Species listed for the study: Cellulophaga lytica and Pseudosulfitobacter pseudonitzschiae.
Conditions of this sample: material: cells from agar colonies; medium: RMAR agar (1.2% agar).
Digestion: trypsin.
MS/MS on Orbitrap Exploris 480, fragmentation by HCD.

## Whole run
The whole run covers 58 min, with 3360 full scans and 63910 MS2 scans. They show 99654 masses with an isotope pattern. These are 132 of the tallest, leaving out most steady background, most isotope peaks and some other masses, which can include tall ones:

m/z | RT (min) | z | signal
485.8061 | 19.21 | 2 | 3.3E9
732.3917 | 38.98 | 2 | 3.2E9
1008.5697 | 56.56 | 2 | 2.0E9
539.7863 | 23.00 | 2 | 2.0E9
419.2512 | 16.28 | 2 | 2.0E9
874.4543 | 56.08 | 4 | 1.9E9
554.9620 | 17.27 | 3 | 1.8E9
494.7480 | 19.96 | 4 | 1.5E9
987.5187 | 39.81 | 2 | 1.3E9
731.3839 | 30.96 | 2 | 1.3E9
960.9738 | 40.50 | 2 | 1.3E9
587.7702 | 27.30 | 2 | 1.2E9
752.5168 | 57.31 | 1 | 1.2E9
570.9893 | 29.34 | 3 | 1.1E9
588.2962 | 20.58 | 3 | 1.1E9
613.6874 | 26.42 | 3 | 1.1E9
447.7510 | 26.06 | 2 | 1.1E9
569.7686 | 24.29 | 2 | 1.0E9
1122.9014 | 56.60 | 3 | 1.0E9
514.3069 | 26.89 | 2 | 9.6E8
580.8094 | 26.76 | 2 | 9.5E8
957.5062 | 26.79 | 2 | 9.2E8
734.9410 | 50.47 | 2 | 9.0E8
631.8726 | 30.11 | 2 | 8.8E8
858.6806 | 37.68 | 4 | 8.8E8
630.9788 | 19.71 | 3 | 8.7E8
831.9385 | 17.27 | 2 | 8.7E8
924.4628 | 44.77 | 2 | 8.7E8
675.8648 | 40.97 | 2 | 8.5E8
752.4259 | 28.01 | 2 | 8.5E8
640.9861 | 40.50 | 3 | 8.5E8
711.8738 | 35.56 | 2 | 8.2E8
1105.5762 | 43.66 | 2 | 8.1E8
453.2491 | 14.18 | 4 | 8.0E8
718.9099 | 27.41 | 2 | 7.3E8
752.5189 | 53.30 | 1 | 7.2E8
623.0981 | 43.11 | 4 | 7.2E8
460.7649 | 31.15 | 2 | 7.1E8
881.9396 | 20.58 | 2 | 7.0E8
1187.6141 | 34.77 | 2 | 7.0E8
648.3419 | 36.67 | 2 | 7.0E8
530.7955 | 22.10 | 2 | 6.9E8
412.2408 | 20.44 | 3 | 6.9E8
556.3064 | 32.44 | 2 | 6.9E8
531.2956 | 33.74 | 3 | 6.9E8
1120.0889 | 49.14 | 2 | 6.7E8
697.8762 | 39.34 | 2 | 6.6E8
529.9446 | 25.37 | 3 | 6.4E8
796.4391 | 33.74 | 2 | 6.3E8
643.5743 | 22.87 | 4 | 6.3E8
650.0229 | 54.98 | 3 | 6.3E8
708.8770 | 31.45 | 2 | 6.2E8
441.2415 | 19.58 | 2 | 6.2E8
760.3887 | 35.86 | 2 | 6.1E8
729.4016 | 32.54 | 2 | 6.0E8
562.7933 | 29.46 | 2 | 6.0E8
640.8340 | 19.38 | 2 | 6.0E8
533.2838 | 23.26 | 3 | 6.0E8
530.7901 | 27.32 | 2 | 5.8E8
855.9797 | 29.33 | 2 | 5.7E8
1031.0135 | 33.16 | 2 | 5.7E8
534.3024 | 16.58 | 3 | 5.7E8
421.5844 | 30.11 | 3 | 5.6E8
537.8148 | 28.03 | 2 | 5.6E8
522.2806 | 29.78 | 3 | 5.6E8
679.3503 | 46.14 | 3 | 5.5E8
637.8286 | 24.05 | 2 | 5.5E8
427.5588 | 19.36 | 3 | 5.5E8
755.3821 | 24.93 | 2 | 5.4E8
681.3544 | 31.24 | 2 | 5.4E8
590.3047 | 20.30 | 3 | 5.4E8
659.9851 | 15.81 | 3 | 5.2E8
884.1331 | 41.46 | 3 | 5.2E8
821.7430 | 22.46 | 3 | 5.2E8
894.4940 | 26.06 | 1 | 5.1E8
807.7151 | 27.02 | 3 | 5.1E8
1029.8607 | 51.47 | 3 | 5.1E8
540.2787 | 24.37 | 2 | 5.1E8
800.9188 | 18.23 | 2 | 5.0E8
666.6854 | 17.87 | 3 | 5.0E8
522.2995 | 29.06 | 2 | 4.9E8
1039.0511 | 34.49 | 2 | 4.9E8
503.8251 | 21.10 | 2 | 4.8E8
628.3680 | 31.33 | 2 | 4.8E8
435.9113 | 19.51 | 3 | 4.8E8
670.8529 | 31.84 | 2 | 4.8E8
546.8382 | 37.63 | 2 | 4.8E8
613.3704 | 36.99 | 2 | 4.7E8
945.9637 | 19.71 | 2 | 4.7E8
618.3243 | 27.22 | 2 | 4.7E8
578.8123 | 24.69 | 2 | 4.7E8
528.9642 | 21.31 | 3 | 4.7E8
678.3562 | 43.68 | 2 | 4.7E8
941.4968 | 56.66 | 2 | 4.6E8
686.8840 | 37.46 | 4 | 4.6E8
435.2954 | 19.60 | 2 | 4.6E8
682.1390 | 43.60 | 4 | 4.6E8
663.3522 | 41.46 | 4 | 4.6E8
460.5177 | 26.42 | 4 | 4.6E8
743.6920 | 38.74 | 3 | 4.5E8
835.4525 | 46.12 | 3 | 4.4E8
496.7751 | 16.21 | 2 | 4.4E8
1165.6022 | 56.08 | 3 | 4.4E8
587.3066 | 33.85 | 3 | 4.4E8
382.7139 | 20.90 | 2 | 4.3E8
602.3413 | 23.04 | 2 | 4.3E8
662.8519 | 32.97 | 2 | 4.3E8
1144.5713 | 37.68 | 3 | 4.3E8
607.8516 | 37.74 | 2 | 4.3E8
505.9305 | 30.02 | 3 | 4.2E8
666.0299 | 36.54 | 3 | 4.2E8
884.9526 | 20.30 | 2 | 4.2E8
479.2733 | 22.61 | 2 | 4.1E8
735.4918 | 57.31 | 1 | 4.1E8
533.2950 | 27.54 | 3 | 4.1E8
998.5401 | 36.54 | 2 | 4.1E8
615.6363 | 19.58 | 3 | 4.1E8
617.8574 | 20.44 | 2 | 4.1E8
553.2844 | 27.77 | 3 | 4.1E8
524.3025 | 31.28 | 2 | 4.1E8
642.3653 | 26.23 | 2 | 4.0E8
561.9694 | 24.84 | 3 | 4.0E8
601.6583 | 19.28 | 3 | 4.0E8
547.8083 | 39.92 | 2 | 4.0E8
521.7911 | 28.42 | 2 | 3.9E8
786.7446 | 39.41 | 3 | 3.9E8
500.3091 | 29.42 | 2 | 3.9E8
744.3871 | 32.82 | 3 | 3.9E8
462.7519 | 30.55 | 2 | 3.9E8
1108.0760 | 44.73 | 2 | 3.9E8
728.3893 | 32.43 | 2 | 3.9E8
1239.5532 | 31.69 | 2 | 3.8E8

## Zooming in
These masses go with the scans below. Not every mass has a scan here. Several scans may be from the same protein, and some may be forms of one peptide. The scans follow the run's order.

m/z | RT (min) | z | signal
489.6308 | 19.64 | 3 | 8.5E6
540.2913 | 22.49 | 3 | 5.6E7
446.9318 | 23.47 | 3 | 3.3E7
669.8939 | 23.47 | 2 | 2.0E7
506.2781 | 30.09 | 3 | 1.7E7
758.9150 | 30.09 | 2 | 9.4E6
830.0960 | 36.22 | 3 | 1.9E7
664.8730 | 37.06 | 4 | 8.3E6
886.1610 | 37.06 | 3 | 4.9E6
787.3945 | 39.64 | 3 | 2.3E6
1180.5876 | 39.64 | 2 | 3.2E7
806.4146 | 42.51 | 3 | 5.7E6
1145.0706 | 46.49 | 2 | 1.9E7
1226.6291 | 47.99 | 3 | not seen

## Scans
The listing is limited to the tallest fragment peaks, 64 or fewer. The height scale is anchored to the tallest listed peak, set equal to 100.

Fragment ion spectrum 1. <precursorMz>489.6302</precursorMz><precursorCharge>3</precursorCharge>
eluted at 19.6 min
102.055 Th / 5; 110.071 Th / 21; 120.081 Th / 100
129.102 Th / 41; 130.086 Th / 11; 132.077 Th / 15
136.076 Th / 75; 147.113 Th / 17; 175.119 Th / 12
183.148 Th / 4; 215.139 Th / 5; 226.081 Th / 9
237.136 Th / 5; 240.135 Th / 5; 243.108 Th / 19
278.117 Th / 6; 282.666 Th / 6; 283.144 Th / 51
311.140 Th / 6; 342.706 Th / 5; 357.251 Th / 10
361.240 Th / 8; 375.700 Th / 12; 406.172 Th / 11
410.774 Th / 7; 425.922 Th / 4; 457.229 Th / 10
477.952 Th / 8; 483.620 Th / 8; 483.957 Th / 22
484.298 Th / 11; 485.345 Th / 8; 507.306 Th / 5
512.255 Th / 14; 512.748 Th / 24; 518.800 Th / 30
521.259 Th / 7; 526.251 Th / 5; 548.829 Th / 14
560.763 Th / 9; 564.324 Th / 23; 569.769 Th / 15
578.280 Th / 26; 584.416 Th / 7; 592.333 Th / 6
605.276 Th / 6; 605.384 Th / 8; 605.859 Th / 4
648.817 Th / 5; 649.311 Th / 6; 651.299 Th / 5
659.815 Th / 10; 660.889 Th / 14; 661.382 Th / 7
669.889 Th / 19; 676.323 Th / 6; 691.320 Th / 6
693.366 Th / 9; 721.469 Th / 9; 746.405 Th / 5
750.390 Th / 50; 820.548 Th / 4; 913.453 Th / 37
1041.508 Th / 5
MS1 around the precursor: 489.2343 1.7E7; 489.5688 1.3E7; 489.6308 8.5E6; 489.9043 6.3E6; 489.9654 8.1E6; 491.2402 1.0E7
Best match: KEIFEVHVKPIK
Posterior probability: 0.99
From: ATP-dependent zinc metalloprotease FtsH (ftsH, F0RAL5)
Interpreted peaks: 102.055 is imm(E); 110.071 is imm(H); 120.081 is imm(F); 129.102 is y1-H2O; 130.086 is y1-NH3; 147.113 is y1; 240.135 is b2-H2O; 357.251 is y3; 361.240 is y6(2+); 410.774 is y7(2+); 483.620 is precursor-H2O(3+); 483.957 is precursor-NH3(3+); 485.345 is y4; 548.829 is y9(2+); 584.416 is y5; 660.889 is b11(2+); 661.382 is y11-NH3(2+); 669.889 is y11(2+); 721.469 is y6; 746.405 is b6; 820.548 is y7
Looks chimeric with: FYNQYGEGGFKR/3 at m/z 489.24, with 175.119 is y1; 311.140 is b2; 507.306 is y4; 564.324 is y5; 693.366 is y6; 750.390 is y7; 913.453 is y8; 1041.508 is y9

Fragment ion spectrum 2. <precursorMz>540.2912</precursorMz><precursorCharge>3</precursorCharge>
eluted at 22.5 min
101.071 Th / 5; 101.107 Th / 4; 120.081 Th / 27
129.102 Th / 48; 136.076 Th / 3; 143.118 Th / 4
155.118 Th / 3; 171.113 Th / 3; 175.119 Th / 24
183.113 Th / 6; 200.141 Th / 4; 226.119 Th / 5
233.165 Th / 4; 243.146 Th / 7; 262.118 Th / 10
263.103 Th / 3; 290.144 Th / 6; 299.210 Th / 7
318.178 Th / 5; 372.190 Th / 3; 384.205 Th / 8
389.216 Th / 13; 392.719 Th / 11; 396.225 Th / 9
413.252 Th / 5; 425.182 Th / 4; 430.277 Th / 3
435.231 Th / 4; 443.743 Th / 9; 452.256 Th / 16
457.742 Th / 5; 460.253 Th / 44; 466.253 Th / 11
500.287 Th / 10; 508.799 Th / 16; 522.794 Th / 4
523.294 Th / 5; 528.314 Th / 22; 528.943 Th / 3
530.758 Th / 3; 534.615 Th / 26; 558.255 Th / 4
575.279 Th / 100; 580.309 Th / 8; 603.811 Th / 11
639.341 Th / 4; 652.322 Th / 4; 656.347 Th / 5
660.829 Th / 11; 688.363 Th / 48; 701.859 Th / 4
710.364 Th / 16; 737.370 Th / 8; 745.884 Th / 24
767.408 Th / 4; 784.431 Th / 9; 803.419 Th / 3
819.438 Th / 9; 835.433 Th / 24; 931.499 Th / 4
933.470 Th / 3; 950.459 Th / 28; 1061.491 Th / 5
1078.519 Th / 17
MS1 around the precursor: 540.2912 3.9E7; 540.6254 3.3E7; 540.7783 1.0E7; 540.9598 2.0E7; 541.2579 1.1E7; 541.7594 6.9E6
Best match: KAVNKQDFLDAVDR
Posterior probability: 0.99
From: ATP-dependent zinc metalloprotease FtsH (ftsH, F0RAL5)
Interpreted peaks: 101.071 is imm(Q); 101.107 is a1; 120.081 is imm(F); 143.118 is internal-AV-CO; 171.113 is internal-AV; 175.119 is y1; 183.113 is b2-NH3; 200.141 is b2; 243.146 is internal-NK; 263.103 is internal-DF; 290.144 is y2; 299.210 is b3; 372.190 is y3-NH3; 384.205 is b7-NH3(2+); 389.216 is y3; 392.719 is b7(2+); 396.225 is b4-NH3; 413.252 is b4; 457.742 is b8-NH3(2+); 460.253 is y4; 466.253 is b8(2+); 522.794 is b9(2+); 523.294 is b9(2+)+i; 530.758 is y9-H2O(2+); 534.615 is precursor-NH3(3+); 558.255 is y5-NH3; 575.279 is y5; 580.309 is b10(2+); 603.811 is y10(2+); 652.322 is y11-NH3(2+); 660.829 is y11(2+); 688.363 is y6; 701.859 is y12-NH3(2+); 710.364 is y12(2+); 737.370 is y13-NH3(2+); 745.884 is y13(2+); 767.408 is b7-NH3; 784.431 is b7; 835.433 is y7; 931.499 is b8; 950.459 is y8; 1061.491 is y9-NH3; 1078.519 is y9

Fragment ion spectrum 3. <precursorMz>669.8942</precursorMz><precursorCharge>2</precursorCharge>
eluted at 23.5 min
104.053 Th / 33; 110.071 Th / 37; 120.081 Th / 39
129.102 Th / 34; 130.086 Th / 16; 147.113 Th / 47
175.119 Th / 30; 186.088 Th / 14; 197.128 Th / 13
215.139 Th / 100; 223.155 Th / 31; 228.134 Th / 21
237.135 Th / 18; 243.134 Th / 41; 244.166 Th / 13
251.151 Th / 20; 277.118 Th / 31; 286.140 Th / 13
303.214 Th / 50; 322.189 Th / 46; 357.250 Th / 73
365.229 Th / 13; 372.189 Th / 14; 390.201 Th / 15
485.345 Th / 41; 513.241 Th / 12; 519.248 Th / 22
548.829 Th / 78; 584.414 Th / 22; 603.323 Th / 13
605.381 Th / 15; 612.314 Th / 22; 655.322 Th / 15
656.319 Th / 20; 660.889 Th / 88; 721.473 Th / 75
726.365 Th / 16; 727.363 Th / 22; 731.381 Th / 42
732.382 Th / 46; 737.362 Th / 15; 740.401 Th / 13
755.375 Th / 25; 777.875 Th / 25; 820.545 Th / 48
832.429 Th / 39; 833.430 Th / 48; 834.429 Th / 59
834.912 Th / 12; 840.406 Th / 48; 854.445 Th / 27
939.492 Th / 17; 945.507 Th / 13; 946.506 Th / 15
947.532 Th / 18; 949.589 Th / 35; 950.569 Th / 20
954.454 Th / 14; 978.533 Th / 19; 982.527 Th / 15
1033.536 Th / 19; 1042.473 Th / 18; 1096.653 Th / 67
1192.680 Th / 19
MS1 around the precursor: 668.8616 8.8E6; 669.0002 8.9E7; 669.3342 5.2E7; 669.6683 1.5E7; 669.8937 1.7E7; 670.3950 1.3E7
Against scan 1, the neutral mass is about 128.09 Da lighter. Shared peaks include that scan's y1, y3, y4, y5, y6, y7 and y9(2+).
Best match: EIFEVHVKPIK
Posterior probability: 0.99
From: ATP-dependent zinc metalloprotease FtsH (ftsH, F0RAL5)
Interpreted peaks: 110.071 is imm(H); 120.081 is imm(F); 129.102 is y1-H2O; 130.086 is y1-NH3; 147.113 is y1; 215.139 is a2; 237.135 is internal-VH; 243.134 is b2; 277.118 is internal-FE; 357.250 is y3; 365.229 is internal-HVK; 372.189 is b3-H2O; 390.201 is b3; 485.345 is y4; 519.248 is b4; 548.829 is y9(2+); 584.414 is y5; 605.381 is y10(2+); 660.889 is precursor-H2O(2+); 721.473 is y6; 737.362 is b6-H2O; 755.375 is b6; 820.545 is y7; 854.445 is b7; 949.589 is y8; 982.527 is b8; 1096.653 is y9; 1192.680 is b10
Looks chimeric with: HIQFEANMSLTGANADKR/3 at m/z 668.33, with 175.119 is y1; 251.151 is b2; 303.214 is y2; 603.323 is y5; 655.322 is b5; 731.381 is y7; 832.429 is y8; 840.406 is b7; 945.507 is y9

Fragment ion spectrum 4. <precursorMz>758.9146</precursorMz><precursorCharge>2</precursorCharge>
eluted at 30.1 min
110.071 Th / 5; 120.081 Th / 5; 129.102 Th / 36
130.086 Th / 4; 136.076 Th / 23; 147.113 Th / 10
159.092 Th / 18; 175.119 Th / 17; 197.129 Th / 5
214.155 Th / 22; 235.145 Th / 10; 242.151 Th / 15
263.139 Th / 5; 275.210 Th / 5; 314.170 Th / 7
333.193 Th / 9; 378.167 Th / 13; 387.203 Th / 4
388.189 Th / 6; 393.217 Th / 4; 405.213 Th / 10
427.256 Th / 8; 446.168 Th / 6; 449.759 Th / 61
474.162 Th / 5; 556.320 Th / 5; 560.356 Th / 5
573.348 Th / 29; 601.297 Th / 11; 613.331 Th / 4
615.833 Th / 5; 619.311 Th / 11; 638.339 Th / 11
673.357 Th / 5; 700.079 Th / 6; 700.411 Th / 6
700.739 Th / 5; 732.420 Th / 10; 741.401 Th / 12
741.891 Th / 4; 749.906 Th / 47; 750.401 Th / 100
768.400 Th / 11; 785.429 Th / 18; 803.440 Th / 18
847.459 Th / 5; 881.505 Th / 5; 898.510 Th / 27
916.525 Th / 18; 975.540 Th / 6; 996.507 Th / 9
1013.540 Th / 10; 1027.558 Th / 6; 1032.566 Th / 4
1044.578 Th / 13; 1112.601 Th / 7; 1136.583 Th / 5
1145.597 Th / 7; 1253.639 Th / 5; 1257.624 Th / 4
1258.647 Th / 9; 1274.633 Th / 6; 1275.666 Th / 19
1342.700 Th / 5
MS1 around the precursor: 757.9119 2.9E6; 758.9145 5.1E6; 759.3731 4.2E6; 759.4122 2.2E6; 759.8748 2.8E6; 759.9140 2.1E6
Best match: QIYVDLPDIRER
Posterior probability: 0.99
From: ATP-dependent zinc metalloprotease FtsH (ftsH, F0RAL5)
Interpreted peaks: 136.076 is imm(Y); 175.119 is y1; 214.155 is a2; 235.145 is internal-YV-CO; 242.151 is b2; 263.139 is internal-YV; 378.167 is internal-YVD; 387.203 is b3-H2O; 388.189 is b3-NH3; 393.217 is y6(2+); 405.213 is b3; 449.759 is y7(2+); 556.320 is y4-NH3; 573.348 is y4; 601.297 is b5-H2O; 619.311 is b5; 638.339 is y10(2+); 749.906 is precursor-H2O(2+); 750.401 is precursor-NH3(2+); 768.400 is y6-NH3; 785.429 is y6; 898.510 is y7; 996.507 is y8-NH3; 1013.540 is y8; 1112.601 is y9; 1258.647 is y10-NH3; 1275.666 is y10; 1342.700 is b11

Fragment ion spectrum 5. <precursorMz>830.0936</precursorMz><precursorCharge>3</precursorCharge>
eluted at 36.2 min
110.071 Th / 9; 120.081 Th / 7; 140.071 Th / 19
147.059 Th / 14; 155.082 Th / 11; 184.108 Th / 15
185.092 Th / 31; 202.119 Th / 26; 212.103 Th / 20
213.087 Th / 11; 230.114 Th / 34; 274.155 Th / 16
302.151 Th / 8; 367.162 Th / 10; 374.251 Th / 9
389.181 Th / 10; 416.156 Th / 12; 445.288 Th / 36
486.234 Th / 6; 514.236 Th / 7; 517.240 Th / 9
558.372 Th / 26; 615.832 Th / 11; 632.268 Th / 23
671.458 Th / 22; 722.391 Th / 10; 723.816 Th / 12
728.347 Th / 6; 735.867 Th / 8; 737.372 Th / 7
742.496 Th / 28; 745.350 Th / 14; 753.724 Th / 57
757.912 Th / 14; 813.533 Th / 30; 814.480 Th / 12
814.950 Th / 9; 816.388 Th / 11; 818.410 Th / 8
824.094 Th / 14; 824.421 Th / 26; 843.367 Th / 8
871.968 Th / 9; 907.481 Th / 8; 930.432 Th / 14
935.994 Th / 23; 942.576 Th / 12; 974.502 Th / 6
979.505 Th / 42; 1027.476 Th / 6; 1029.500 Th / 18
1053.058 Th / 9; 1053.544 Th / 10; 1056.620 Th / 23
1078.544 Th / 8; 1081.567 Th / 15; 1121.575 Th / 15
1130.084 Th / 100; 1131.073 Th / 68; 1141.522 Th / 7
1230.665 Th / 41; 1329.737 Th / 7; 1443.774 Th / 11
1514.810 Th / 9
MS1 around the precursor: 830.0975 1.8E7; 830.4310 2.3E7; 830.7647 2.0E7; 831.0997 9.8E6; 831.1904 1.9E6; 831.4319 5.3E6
Best match: QTPGFSGADIANVC[+71.0371]NEAALIAARK
Posterior probability: 0.90
From: ATP-dependent zinc metalloprotease FtsH (ftsH, F0RAL5)
Interpreted peaks: 120.081 is imm(F); 155.082 is internal-PG; 202.119 is a2; 212.103 is b2-H2O; 213.087 is b2-NH3; 230.114 is b2; 302.151 is internal-PGF; 367.162 is b4-NH3; 374.251 is y3; 389.181 is internal-PGFS; 445.288 is y4; 514.236 is b5-NH3; 517.240 is internal-PGFSGA; 558.372 is y5; 615.832 is y11(2+); 671.458 is y6; 722.391 is y13(2+); 742.496 is y7; 753.724 is y22(3+); 757.912 is y14(2+); 813.533 is y8; 824.094 is precursor-H2O(3+); 824.421 is precursor-NH3(3+); 843.367 is b9-H2O; 871.968 is y16(2+); 907.481 is y17(2+); 935.994 is y18(2+); 942.576 is y9; 979.505 is y19(2+); 1027.476 is b11-H2O; 1053.058 is y20(2+); 1056.620 is y10; 1081.567 is y21(2+); 1121.575 is y22-NH3(2+); 1130.084 is y22(2+); 1141.522 is b12-H2O; 1230.665 is y11; 1329.737 is y12; 1443.774 is y13; 1514.810 is y14

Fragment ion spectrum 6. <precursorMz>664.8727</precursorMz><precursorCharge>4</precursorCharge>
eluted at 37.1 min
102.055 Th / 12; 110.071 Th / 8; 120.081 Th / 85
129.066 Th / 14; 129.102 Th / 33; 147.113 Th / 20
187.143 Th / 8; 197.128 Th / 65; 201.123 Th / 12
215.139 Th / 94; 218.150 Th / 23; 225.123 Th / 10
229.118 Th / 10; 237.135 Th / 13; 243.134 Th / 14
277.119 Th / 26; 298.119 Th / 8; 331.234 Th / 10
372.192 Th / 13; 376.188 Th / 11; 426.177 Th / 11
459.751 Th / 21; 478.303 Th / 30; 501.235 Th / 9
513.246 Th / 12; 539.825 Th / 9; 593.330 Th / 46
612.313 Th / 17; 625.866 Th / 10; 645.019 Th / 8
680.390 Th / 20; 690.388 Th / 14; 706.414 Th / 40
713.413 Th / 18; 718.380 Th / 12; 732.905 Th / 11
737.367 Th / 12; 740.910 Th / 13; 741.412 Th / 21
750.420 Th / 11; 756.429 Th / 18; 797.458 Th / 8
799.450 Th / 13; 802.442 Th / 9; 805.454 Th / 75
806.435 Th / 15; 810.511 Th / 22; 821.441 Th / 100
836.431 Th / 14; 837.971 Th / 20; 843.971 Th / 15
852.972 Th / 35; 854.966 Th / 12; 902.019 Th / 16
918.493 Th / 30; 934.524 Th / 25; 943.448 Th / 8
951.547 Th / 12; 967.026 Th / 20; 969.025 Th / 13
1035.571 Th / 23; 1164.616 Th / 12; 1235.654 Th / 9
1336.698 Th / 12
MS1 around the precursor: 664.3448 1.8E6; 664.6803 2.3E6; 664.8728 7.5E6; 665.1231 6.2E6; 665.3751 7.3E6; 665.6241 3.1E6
Best match: EIFEVHVKPIKTAETLDLDFLAK
Posterior probability: 0.99
From: ATP-dependent zinc metalloprotease FtsH (ftsH, F0RAL5)
Interpreted peaks: 102.055 is a1; 110.071 is imm(H); 120.081 is imm(F); 129.102 is y1-H2O; 147.113 is y1; 201.123 is y2-NH3; 215.139 is a2; 218.150 is y2; 225.123 is b2-H2O; 229.118 is internal-EV; 237.135 is internal-VH; 243.134 is b2; 277.119 is internal-FE; 331.234 is y3; 372.192 is b3-H2O; 376.188 is internal-FEV; 478.303 is y4; 501.235 is b4-H2O; 513.246 is internal-FEVH; 593.330 is y5; 680.390 is y18(3+); 706.414 is y6; 713.413 is y19(3+); 732.905 is y13(2+); 737.367 is b6-H2O; 756.429 is y20(3+); 802.442 is b14-H2O(2+); 805.454 is y21(3+); 821.441 is y7; 836.431 is b7-H2O; 837.971 is y15(2+); 852.972 is b15-H2O(2+); 902.019 is y16(2+); 934.524 is y8; 951.547 is y17(2+); 967.026 is b17-H2O(2+); 1035.571 is y9; 1164.616 is y10; 1235.654 is y11; 1336.698 is y12

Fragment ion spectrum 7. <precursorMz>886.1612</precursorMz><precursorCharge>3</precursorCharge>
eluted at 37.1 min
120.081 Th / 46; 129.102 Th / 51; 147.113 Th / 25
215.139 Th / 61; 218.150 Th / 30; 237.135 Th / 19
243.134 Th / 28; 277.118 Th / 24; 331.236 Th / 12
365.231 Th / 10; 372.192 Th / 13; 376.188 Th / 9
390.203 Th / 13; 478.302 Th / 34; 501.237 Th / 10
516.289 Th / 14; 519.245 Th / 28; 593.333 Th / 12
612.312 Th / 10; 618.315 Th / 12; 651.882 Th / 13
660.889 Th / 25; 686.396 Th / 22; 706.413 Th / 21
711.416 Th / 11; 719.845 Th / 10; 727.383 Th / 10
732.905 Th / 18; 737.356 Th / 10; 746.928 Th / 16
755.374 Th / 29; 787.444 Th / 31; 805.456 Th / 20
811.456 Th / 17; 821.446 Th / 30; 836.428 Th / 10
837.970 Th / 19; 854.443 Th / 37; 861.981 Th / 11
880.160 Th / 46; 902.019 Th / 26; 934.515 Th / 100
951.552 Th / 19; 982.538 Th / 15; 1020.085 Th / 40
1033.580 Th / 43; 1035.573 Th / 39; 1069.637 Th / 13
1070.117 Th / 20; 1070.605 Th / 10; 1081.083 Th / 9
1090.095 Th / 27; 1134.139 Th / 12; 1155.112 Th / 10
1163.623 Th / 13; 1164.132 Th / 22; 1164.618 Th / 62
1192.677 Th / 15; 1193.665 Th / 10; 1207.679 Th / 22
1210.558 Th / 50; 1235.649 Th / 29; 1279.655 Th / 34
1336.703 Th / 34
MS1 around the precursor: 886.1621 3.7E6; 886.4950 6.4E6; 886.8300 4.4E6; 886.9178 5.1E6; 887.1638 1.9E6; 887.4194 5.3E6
The same neutral mass as scan 6, at another charge and at about the same time. The peaks in common include that scan's y10, y11, y12, y13(2+), y15(2+), y16(2+), y17(2+) and y21(3+).
Best match: EIFEVHVKPIKTAETLDLDFLAK
Posterior probability: 0.99
From: ATP-dependent zinc metalloprotease FtsH (ftsH, F0RAL5)
Interpreted peaks: 120.081 is imm(F); 129.102 is y1-H2O; 147.113 is y1; 215.139 is a2; 218.150 is y2; 237.135 is internal-VH; 243.134 is b2; 277.118 is internal-FE; 331.236 is y3; 365.231 is internal-HVK; 372.192 is b3-H2O; 376.188 is internal-FEV; 390.203 is b3; 478.302 is y4; 501.237 is b4-H2O; 519.245 is b4; 593.333 is y5; 618.315 is b5; 651.882 is b11-H2O(2+); 660.889 is b11(2+); 706.413 is y6; 711.416 is b12(2+); 727.383 is a6; 732.905 is y13(2+); 737.356 is b6-H2O; 746.928 is b13(2+); 755.374 is b6; 805.456 is y21(3+); 811.456 is b14(2+); 821.446 is y7; 836.428 is b7-H2O; 837.970 is y15(2+); 854.443 is b7; 861.981 is b15(2+); 880.160 is precursor-H2O(3+); 902.019 is y16(2+); 934.515 is y8; 951.552 is y17(2+); 982.538 is b8; 1020.085 is y18(2+); 1035.573 is y9; 1081.083 is b19-H2O(2+); 1090.095 is b19(2+); 1134.139 is y20(2+); 1155.112 is b20-NH3(2+); 1163.623 is b20(2+); 1164.132 is b20(2+)+i; 1164.618 is y10; 1192.677 is b10; 1207.679 is y21(2+); 1235.649 is y11; 1336.703 is y12
Looks chimeric with: AGDSYDMVFTGININR/2 at m/z 886.92, with 516.289 is y4; 686.396 is y6; 787.444 is y7; 1033.580 is y9; 1279.655 is y11

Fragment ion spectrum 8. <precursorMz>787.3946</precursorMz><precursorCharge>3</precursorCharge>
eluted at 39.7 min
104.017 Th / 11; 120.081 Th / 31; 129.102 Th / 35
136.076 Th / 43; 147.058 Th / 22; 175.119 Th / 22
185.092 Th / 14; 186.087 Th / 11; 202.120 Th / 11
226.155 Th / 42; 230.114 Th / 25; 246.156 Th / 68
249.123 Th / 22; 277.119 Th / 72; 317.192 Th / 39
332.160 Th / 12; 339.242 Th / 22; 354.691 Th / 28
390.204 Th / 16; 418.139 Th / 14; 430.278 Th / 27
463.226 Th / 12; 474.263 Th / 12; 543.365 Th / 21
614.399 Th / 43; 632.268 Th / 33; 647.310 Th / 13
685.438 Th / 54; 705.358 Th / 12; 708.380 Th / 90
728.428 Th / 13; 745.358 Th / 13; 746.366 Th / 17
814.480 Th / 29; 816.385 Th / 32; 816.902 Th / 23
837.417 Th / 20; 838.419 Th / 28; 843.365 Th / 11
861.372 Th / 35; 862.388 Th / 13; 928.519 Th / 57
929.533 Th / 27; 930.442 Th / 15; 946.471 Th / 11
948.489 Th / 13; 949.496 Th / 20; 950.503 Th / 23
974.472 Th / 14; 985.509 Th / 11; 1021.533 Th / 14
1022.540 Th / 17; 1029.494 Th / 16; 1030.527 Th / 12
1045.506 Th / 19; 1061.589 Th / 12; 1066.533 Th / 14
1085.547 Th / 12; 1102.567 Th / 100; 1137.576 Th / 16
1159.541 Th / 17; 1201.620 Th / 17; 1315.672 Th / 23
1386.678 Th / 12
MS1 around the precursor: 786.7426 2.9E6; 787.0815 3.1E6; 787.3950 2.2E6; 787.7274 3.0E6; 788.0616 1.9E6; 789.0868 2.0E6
Relative to scan 5, the neutral mass is about 128.10 Da lighter. Recurring here: that scan's b2. Shifted by that mass: that scan's y3 to 246.156 (y2 here), y4 to 317.192 (y3 here), y5 to 430.278 (y4 here), y6 to 543.365 (y5 here), y7 to 614.399 (y6 here).
Best match: QTPGFSGADIANVC[+71.0371]NEAALIAAR
Posterior probability: 0.90
From: ATP-dependent zinc metalloprotease FtsH (ftsH, F0RAL5)
Interpreted peaks: 120.081 is imm(F); 175.119 is y1; 186.087 is internal-AN; 202.120 is a2; 230.114 is b2; 246.156 is y2; 317.192 is y3; 418.139 is internal-C[+71.0371]NE; 430.278 is y4; 543.365 is y5; 614.399 is y6; 685.438 is y7; 814.480 is y8; 843.365 is b9-H2O; 861.372 is b9; 928.519 is y9; 974.472 is b10; 1045.506 is b11; 1085.547 is y10-NH3; 1102.567 is y10; 1159.541 is b12; 1201.620 is y11; 1315.672 is y12

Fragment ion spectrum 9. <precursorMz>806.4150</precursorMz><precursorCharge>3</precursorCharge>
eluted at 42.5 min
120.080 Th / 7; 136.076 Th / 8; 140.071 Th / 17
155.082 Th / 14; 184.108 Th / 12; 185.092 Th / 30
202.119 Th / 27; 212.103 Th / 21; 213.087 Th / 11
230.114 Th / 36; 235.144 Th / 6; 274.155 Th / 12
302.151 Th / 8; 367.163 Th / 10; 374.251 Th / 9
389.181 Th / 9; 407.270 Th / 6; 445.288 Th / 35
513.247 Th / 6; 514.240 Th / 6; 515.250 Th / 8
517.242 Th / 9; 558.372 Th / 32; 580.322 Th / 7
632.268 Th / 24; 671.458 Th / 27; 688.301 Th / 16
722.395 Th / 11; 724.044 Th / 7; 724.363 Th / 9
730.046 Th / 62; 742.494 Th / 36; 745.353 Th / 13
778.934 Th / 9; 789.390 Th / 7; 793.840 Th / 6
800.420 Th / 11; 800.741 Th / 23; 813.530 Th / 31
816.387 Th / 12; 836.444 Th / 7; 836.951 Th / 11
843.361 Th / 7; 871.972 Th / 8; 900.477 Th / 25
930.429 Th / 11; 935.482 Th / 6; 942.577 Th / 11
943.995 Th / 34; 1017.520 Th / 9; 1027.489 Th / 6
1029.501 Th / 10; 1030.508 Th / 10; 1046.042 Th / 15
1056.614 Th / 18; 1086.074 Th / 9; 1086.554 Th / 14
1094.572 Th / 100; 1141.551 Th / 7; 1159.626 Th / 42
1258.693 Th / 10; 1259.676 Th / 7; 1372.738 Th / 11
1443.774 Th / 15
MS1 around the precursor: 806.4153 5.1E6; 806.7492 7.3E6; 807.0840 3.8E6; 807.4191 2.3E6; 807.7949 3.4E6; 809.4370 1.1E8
Relative to scan 5, the neutral mass is about 71.04 Da lighter. Shared peaks include scan 5's y3, y4, y5, y6, y7, y8, y9 and y10. Moved by the same mass, divided by the ion's charge: that scan's y11 to 1159.626, y11(2+) to 580.322, y12 to 1258.693, y13 to 1372.738, y14 to 1443.774.
Best match: QTPGFSGADIANVCNEAALIAARK
Posterior probability: 0.90
From: ATP-dependent zinc metalloprotease FtsH (ftsH, F0RAL5)
Interpreted peaks: 120.080 is imm(F); 155.082 is internal-PG; 202.119 is a2; 212.103 is b2-H2O; 213.087 is b2-NH3; 230.114 is b2; 302.151 is internal-PGF; 367.163 is b4-NH3; 374.251 is y3; 389.181 is internal-PGFS; 407.270 is y8(2+); 445.288 is y4; 513.247 is b5-H2O; 517.242 is internal-PGFSGA; 558.372 is y5; 580.322 is y11(2+); 671.458 is y6; 722.395 is y14(2+); 730.046 is y22(3+); 742.494 is y7; 778.934 is y15(2+); 800.420 is precursor-H2O(3+); 800.741 is precursor-NH3(3+); 813.530 is y8; 836.444 is y16(2+); 836.951 is y16(2+)+i; 843.361 is b9-H2O; 871.972 is y17(2+); 900.477 is y18(2+); 935.482 is y19-NH3(2+); 942.577 is y9; 943.995 is y19(2+); 1017.520 is y20(2+); 1027.489 is b11-H2O; 1046.042 is y21(2+); 1056.614 is y10; 1094.572 is y22(2+); 1159.626 is y11; 1258.693 is y12; 1372.738 is y13; 1443.774 is y14

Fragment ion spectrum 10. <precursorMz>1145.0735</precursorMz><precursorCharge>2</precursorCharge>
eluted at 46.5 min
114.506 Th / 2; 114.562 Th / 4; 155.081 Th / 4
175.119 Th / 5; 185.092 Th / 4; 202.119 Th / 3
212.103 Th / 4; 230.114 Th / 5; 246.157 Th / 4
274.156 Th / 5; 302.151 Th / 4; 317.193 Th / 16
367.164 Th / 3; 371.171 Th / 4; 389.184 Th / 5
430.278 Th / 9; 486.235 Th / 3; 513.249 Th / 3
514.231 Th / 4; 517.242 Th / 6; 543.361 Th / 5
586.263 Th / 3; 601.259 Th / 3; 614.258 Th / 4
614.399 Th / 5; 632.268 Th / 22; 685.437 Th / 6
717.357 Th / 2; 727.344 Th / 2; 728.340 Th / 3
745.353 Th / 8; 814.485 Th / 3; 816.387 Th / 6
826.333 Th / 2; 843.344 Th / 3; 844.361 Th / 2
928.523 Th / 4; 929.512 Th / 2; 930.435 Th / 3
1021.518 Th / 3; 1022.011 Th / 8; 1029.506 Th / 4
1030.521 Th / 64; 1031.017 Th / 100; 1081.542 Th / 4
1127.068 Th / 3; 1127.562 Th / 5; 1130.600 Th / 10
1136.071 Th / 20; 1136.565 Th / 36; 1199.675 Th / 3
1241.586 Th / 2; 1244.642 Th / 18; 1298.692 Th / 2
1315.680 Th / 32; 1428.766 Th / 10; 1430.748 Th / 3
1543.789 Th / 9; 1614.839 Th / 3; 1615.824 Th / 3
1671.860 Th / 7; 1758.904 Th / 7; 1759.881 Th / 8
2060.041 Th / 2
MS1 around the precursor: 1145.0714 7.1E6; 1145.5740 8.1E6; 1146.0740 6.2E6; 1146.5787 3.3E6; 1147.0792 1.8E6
Against scan 8, the neutral mass is about 71.03 Da lighter. The peaks in common include scan 8's y2, y3, y4, y5, y6, y7, y8 and y9. Moved by the same mass: that scan's y11 to 1130.600, y12 to 1244.642.
Best match: QTPGFSGADIANVCNEAALIAAR
Posterior probability: 0.90
From: ATP-dependent zinc metalloprotease FtsH (ftsH, F0RAL5)
Interpreted peaks: 155.081 is internal-PG; 175.119 is y1; 202.119 is a2; 212.103 is b2-H2O; 230.114 is b2; 246.157 is y2; 302.151 is internal-PGF; 317.193 is y3; 367.164 is b4-NH3; 389.184 is internal-PGFS; 430.278 is y4; 513.249 is b5-H2O; 514.231 is b5-NH3; 517.242 is internal-PGFSGA; 543.361 is y5; 601.259 is b6-NH3; 614.399 is y6; 685.437 is y7; 728.340 is b8-H2O; 814.485 is y8; 928.523 is y9; 1021.518 is y21-H2O(2+); 1022.011 is y21-NH3(2+); 1030.521 is y21(2+); 1031.017 is y21(2+)+i; 1130.600 is y11; 1136.071 is precursor-H2O(2+); 1136.565 is precursor-NH3(2+); 1241.586 is b13-NH3; 1244.642 is y12; 1315.680 is y13; 1428.766 is y14; 1543.789 is y15; 1614.839 is y16; 1671.860 is y17; 2060.041 is y21

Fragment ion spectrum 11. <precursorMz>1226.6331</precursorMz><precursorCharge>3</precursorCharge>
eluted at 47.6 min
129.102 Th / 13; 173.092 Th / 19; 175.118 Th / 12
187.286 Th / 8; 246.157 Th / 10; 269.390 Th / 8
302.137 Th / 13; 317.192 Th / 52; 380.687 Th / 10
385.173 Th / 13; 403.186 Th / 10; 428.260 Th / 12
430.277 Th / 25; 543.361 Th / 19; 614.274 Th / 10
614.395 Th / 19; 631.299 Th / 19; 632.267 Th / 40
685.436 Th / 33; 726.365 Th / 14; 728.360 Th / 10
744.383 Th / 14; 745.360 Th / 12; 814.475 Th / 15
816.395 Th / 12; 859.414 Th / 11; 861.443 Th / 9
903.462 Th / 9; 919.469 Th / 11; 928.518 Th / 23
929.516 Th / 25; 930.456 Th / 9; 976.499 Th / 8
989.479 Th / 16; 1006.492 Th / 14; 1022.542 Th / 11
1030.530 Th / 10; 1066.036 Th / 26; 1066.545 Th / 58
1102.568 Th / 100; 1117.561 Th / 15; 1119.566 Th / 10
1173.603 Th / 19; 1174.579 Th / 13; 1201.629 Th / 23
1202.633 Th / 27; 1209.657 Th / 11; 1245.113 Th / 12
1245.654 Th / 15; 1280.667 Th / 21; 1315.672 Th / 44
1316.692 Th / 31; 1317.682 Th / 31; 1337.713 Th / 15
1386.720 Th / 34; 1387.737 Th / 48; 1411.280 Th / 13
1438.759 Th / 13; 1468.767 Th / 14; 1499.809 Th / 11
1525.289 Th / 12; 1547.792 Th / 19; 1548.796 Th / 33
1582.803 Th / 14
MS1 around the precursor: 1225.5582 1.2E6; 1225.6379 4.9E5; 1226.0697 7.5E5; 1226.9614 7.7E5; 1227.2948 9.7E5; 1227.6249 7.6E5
Compared with scan 8, the neutral mass is about 1317.72 Da heavier. Recurring here: that scan's y5, y6, y7, y8, y9, y10, y11 and y12.
Best match: TAETLDLDFLAKQTPGFSGADIANVC[+71.0371]NEAALIAAR
Posterior probability: 0.90
From: ATP-dependent zinc metalloprotease FtsH (ftsH, F0RAL5)
Interpreted peaks: 173.092 is b2; 175.118 is y1; 246.157 is y2; 302.137 is b3; 317.192 is y3; 385.173 is b4-H2O; 403.186 is b4; 430.277 is y4; 543.361 is y5; 614.395 is y6; 631.299 is b6; 685.436 is y7; 726.365 is b7-H2O; 744.383 is b7; 814.475 is y8; 859.414 is b8; 928.518 is y9; 929.516 is y9+i; 1006.492 is b9; 1066.036 is y21(2+); 1066.545 is y21(2+)+i; 1102.568 is y10; 1119.566 is b10; 1201.629 is y11; 1202.633 is y11+i; 1315.672 is y12; 1386.720 is y13; 1499.809 is y14; 1547.792 is b14; 1548.796 is b14+i

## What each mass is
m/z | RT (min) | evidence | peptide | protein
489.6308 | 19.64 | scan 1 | KEIFEVHVKPIK | ftsH
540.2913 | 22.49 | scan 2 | KAVNKQDFLDAVDR | ftsH
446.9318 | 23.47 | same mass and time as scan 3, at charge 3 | EIFEVHVKPIK | ftsH
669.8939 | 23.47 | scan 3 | EIFEVHVKPIK | ftsH
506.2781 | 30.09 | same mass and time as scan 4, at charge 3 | QIYVDLPDIRER | ftsH
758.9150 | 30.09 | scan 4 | QIYVDLPDIRER | ftsH
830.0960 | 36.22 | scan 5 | QTPGFSGADIANVC[+71.0371]NEAALIAARK | ftsH
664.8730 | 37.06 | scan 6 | EIFEVHVKPIKTAETLDLDFLAK | ftsH
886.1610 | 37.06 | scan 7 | EIFEVHVKPIKTAETLDLDFLAK | ftsH
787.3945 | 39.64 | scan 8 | QTPGFSGADIANVC[+71.0371]NEAALIAAR | ftsH
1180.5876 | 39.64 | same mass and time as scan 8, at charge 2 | QTPGFSGADIANVC[+71.0371]NEAALIAAR | ftsH
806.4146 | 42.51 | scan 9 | QTPGFSGADIANVCNEAALIAARK | ftsH
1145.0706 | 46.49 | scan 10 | QTPGFSGADIANVCNEAALIAAR | ftsH
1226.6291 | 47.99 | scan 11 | TAETLDLDFLAKQTPGFSGADIANVC[+71.0371]NEAALIAAR | ftsH

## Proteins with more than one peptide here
- Scans 1, 2, 3, 4, 5, 6, 7, 8, 9, 10 and 11: 8 peptides of ATP-dependent zinc metalloprotease FtsH (ftsH, F0RAL5). These scans cover residues 361-420 and 423-436 of its 660 residues.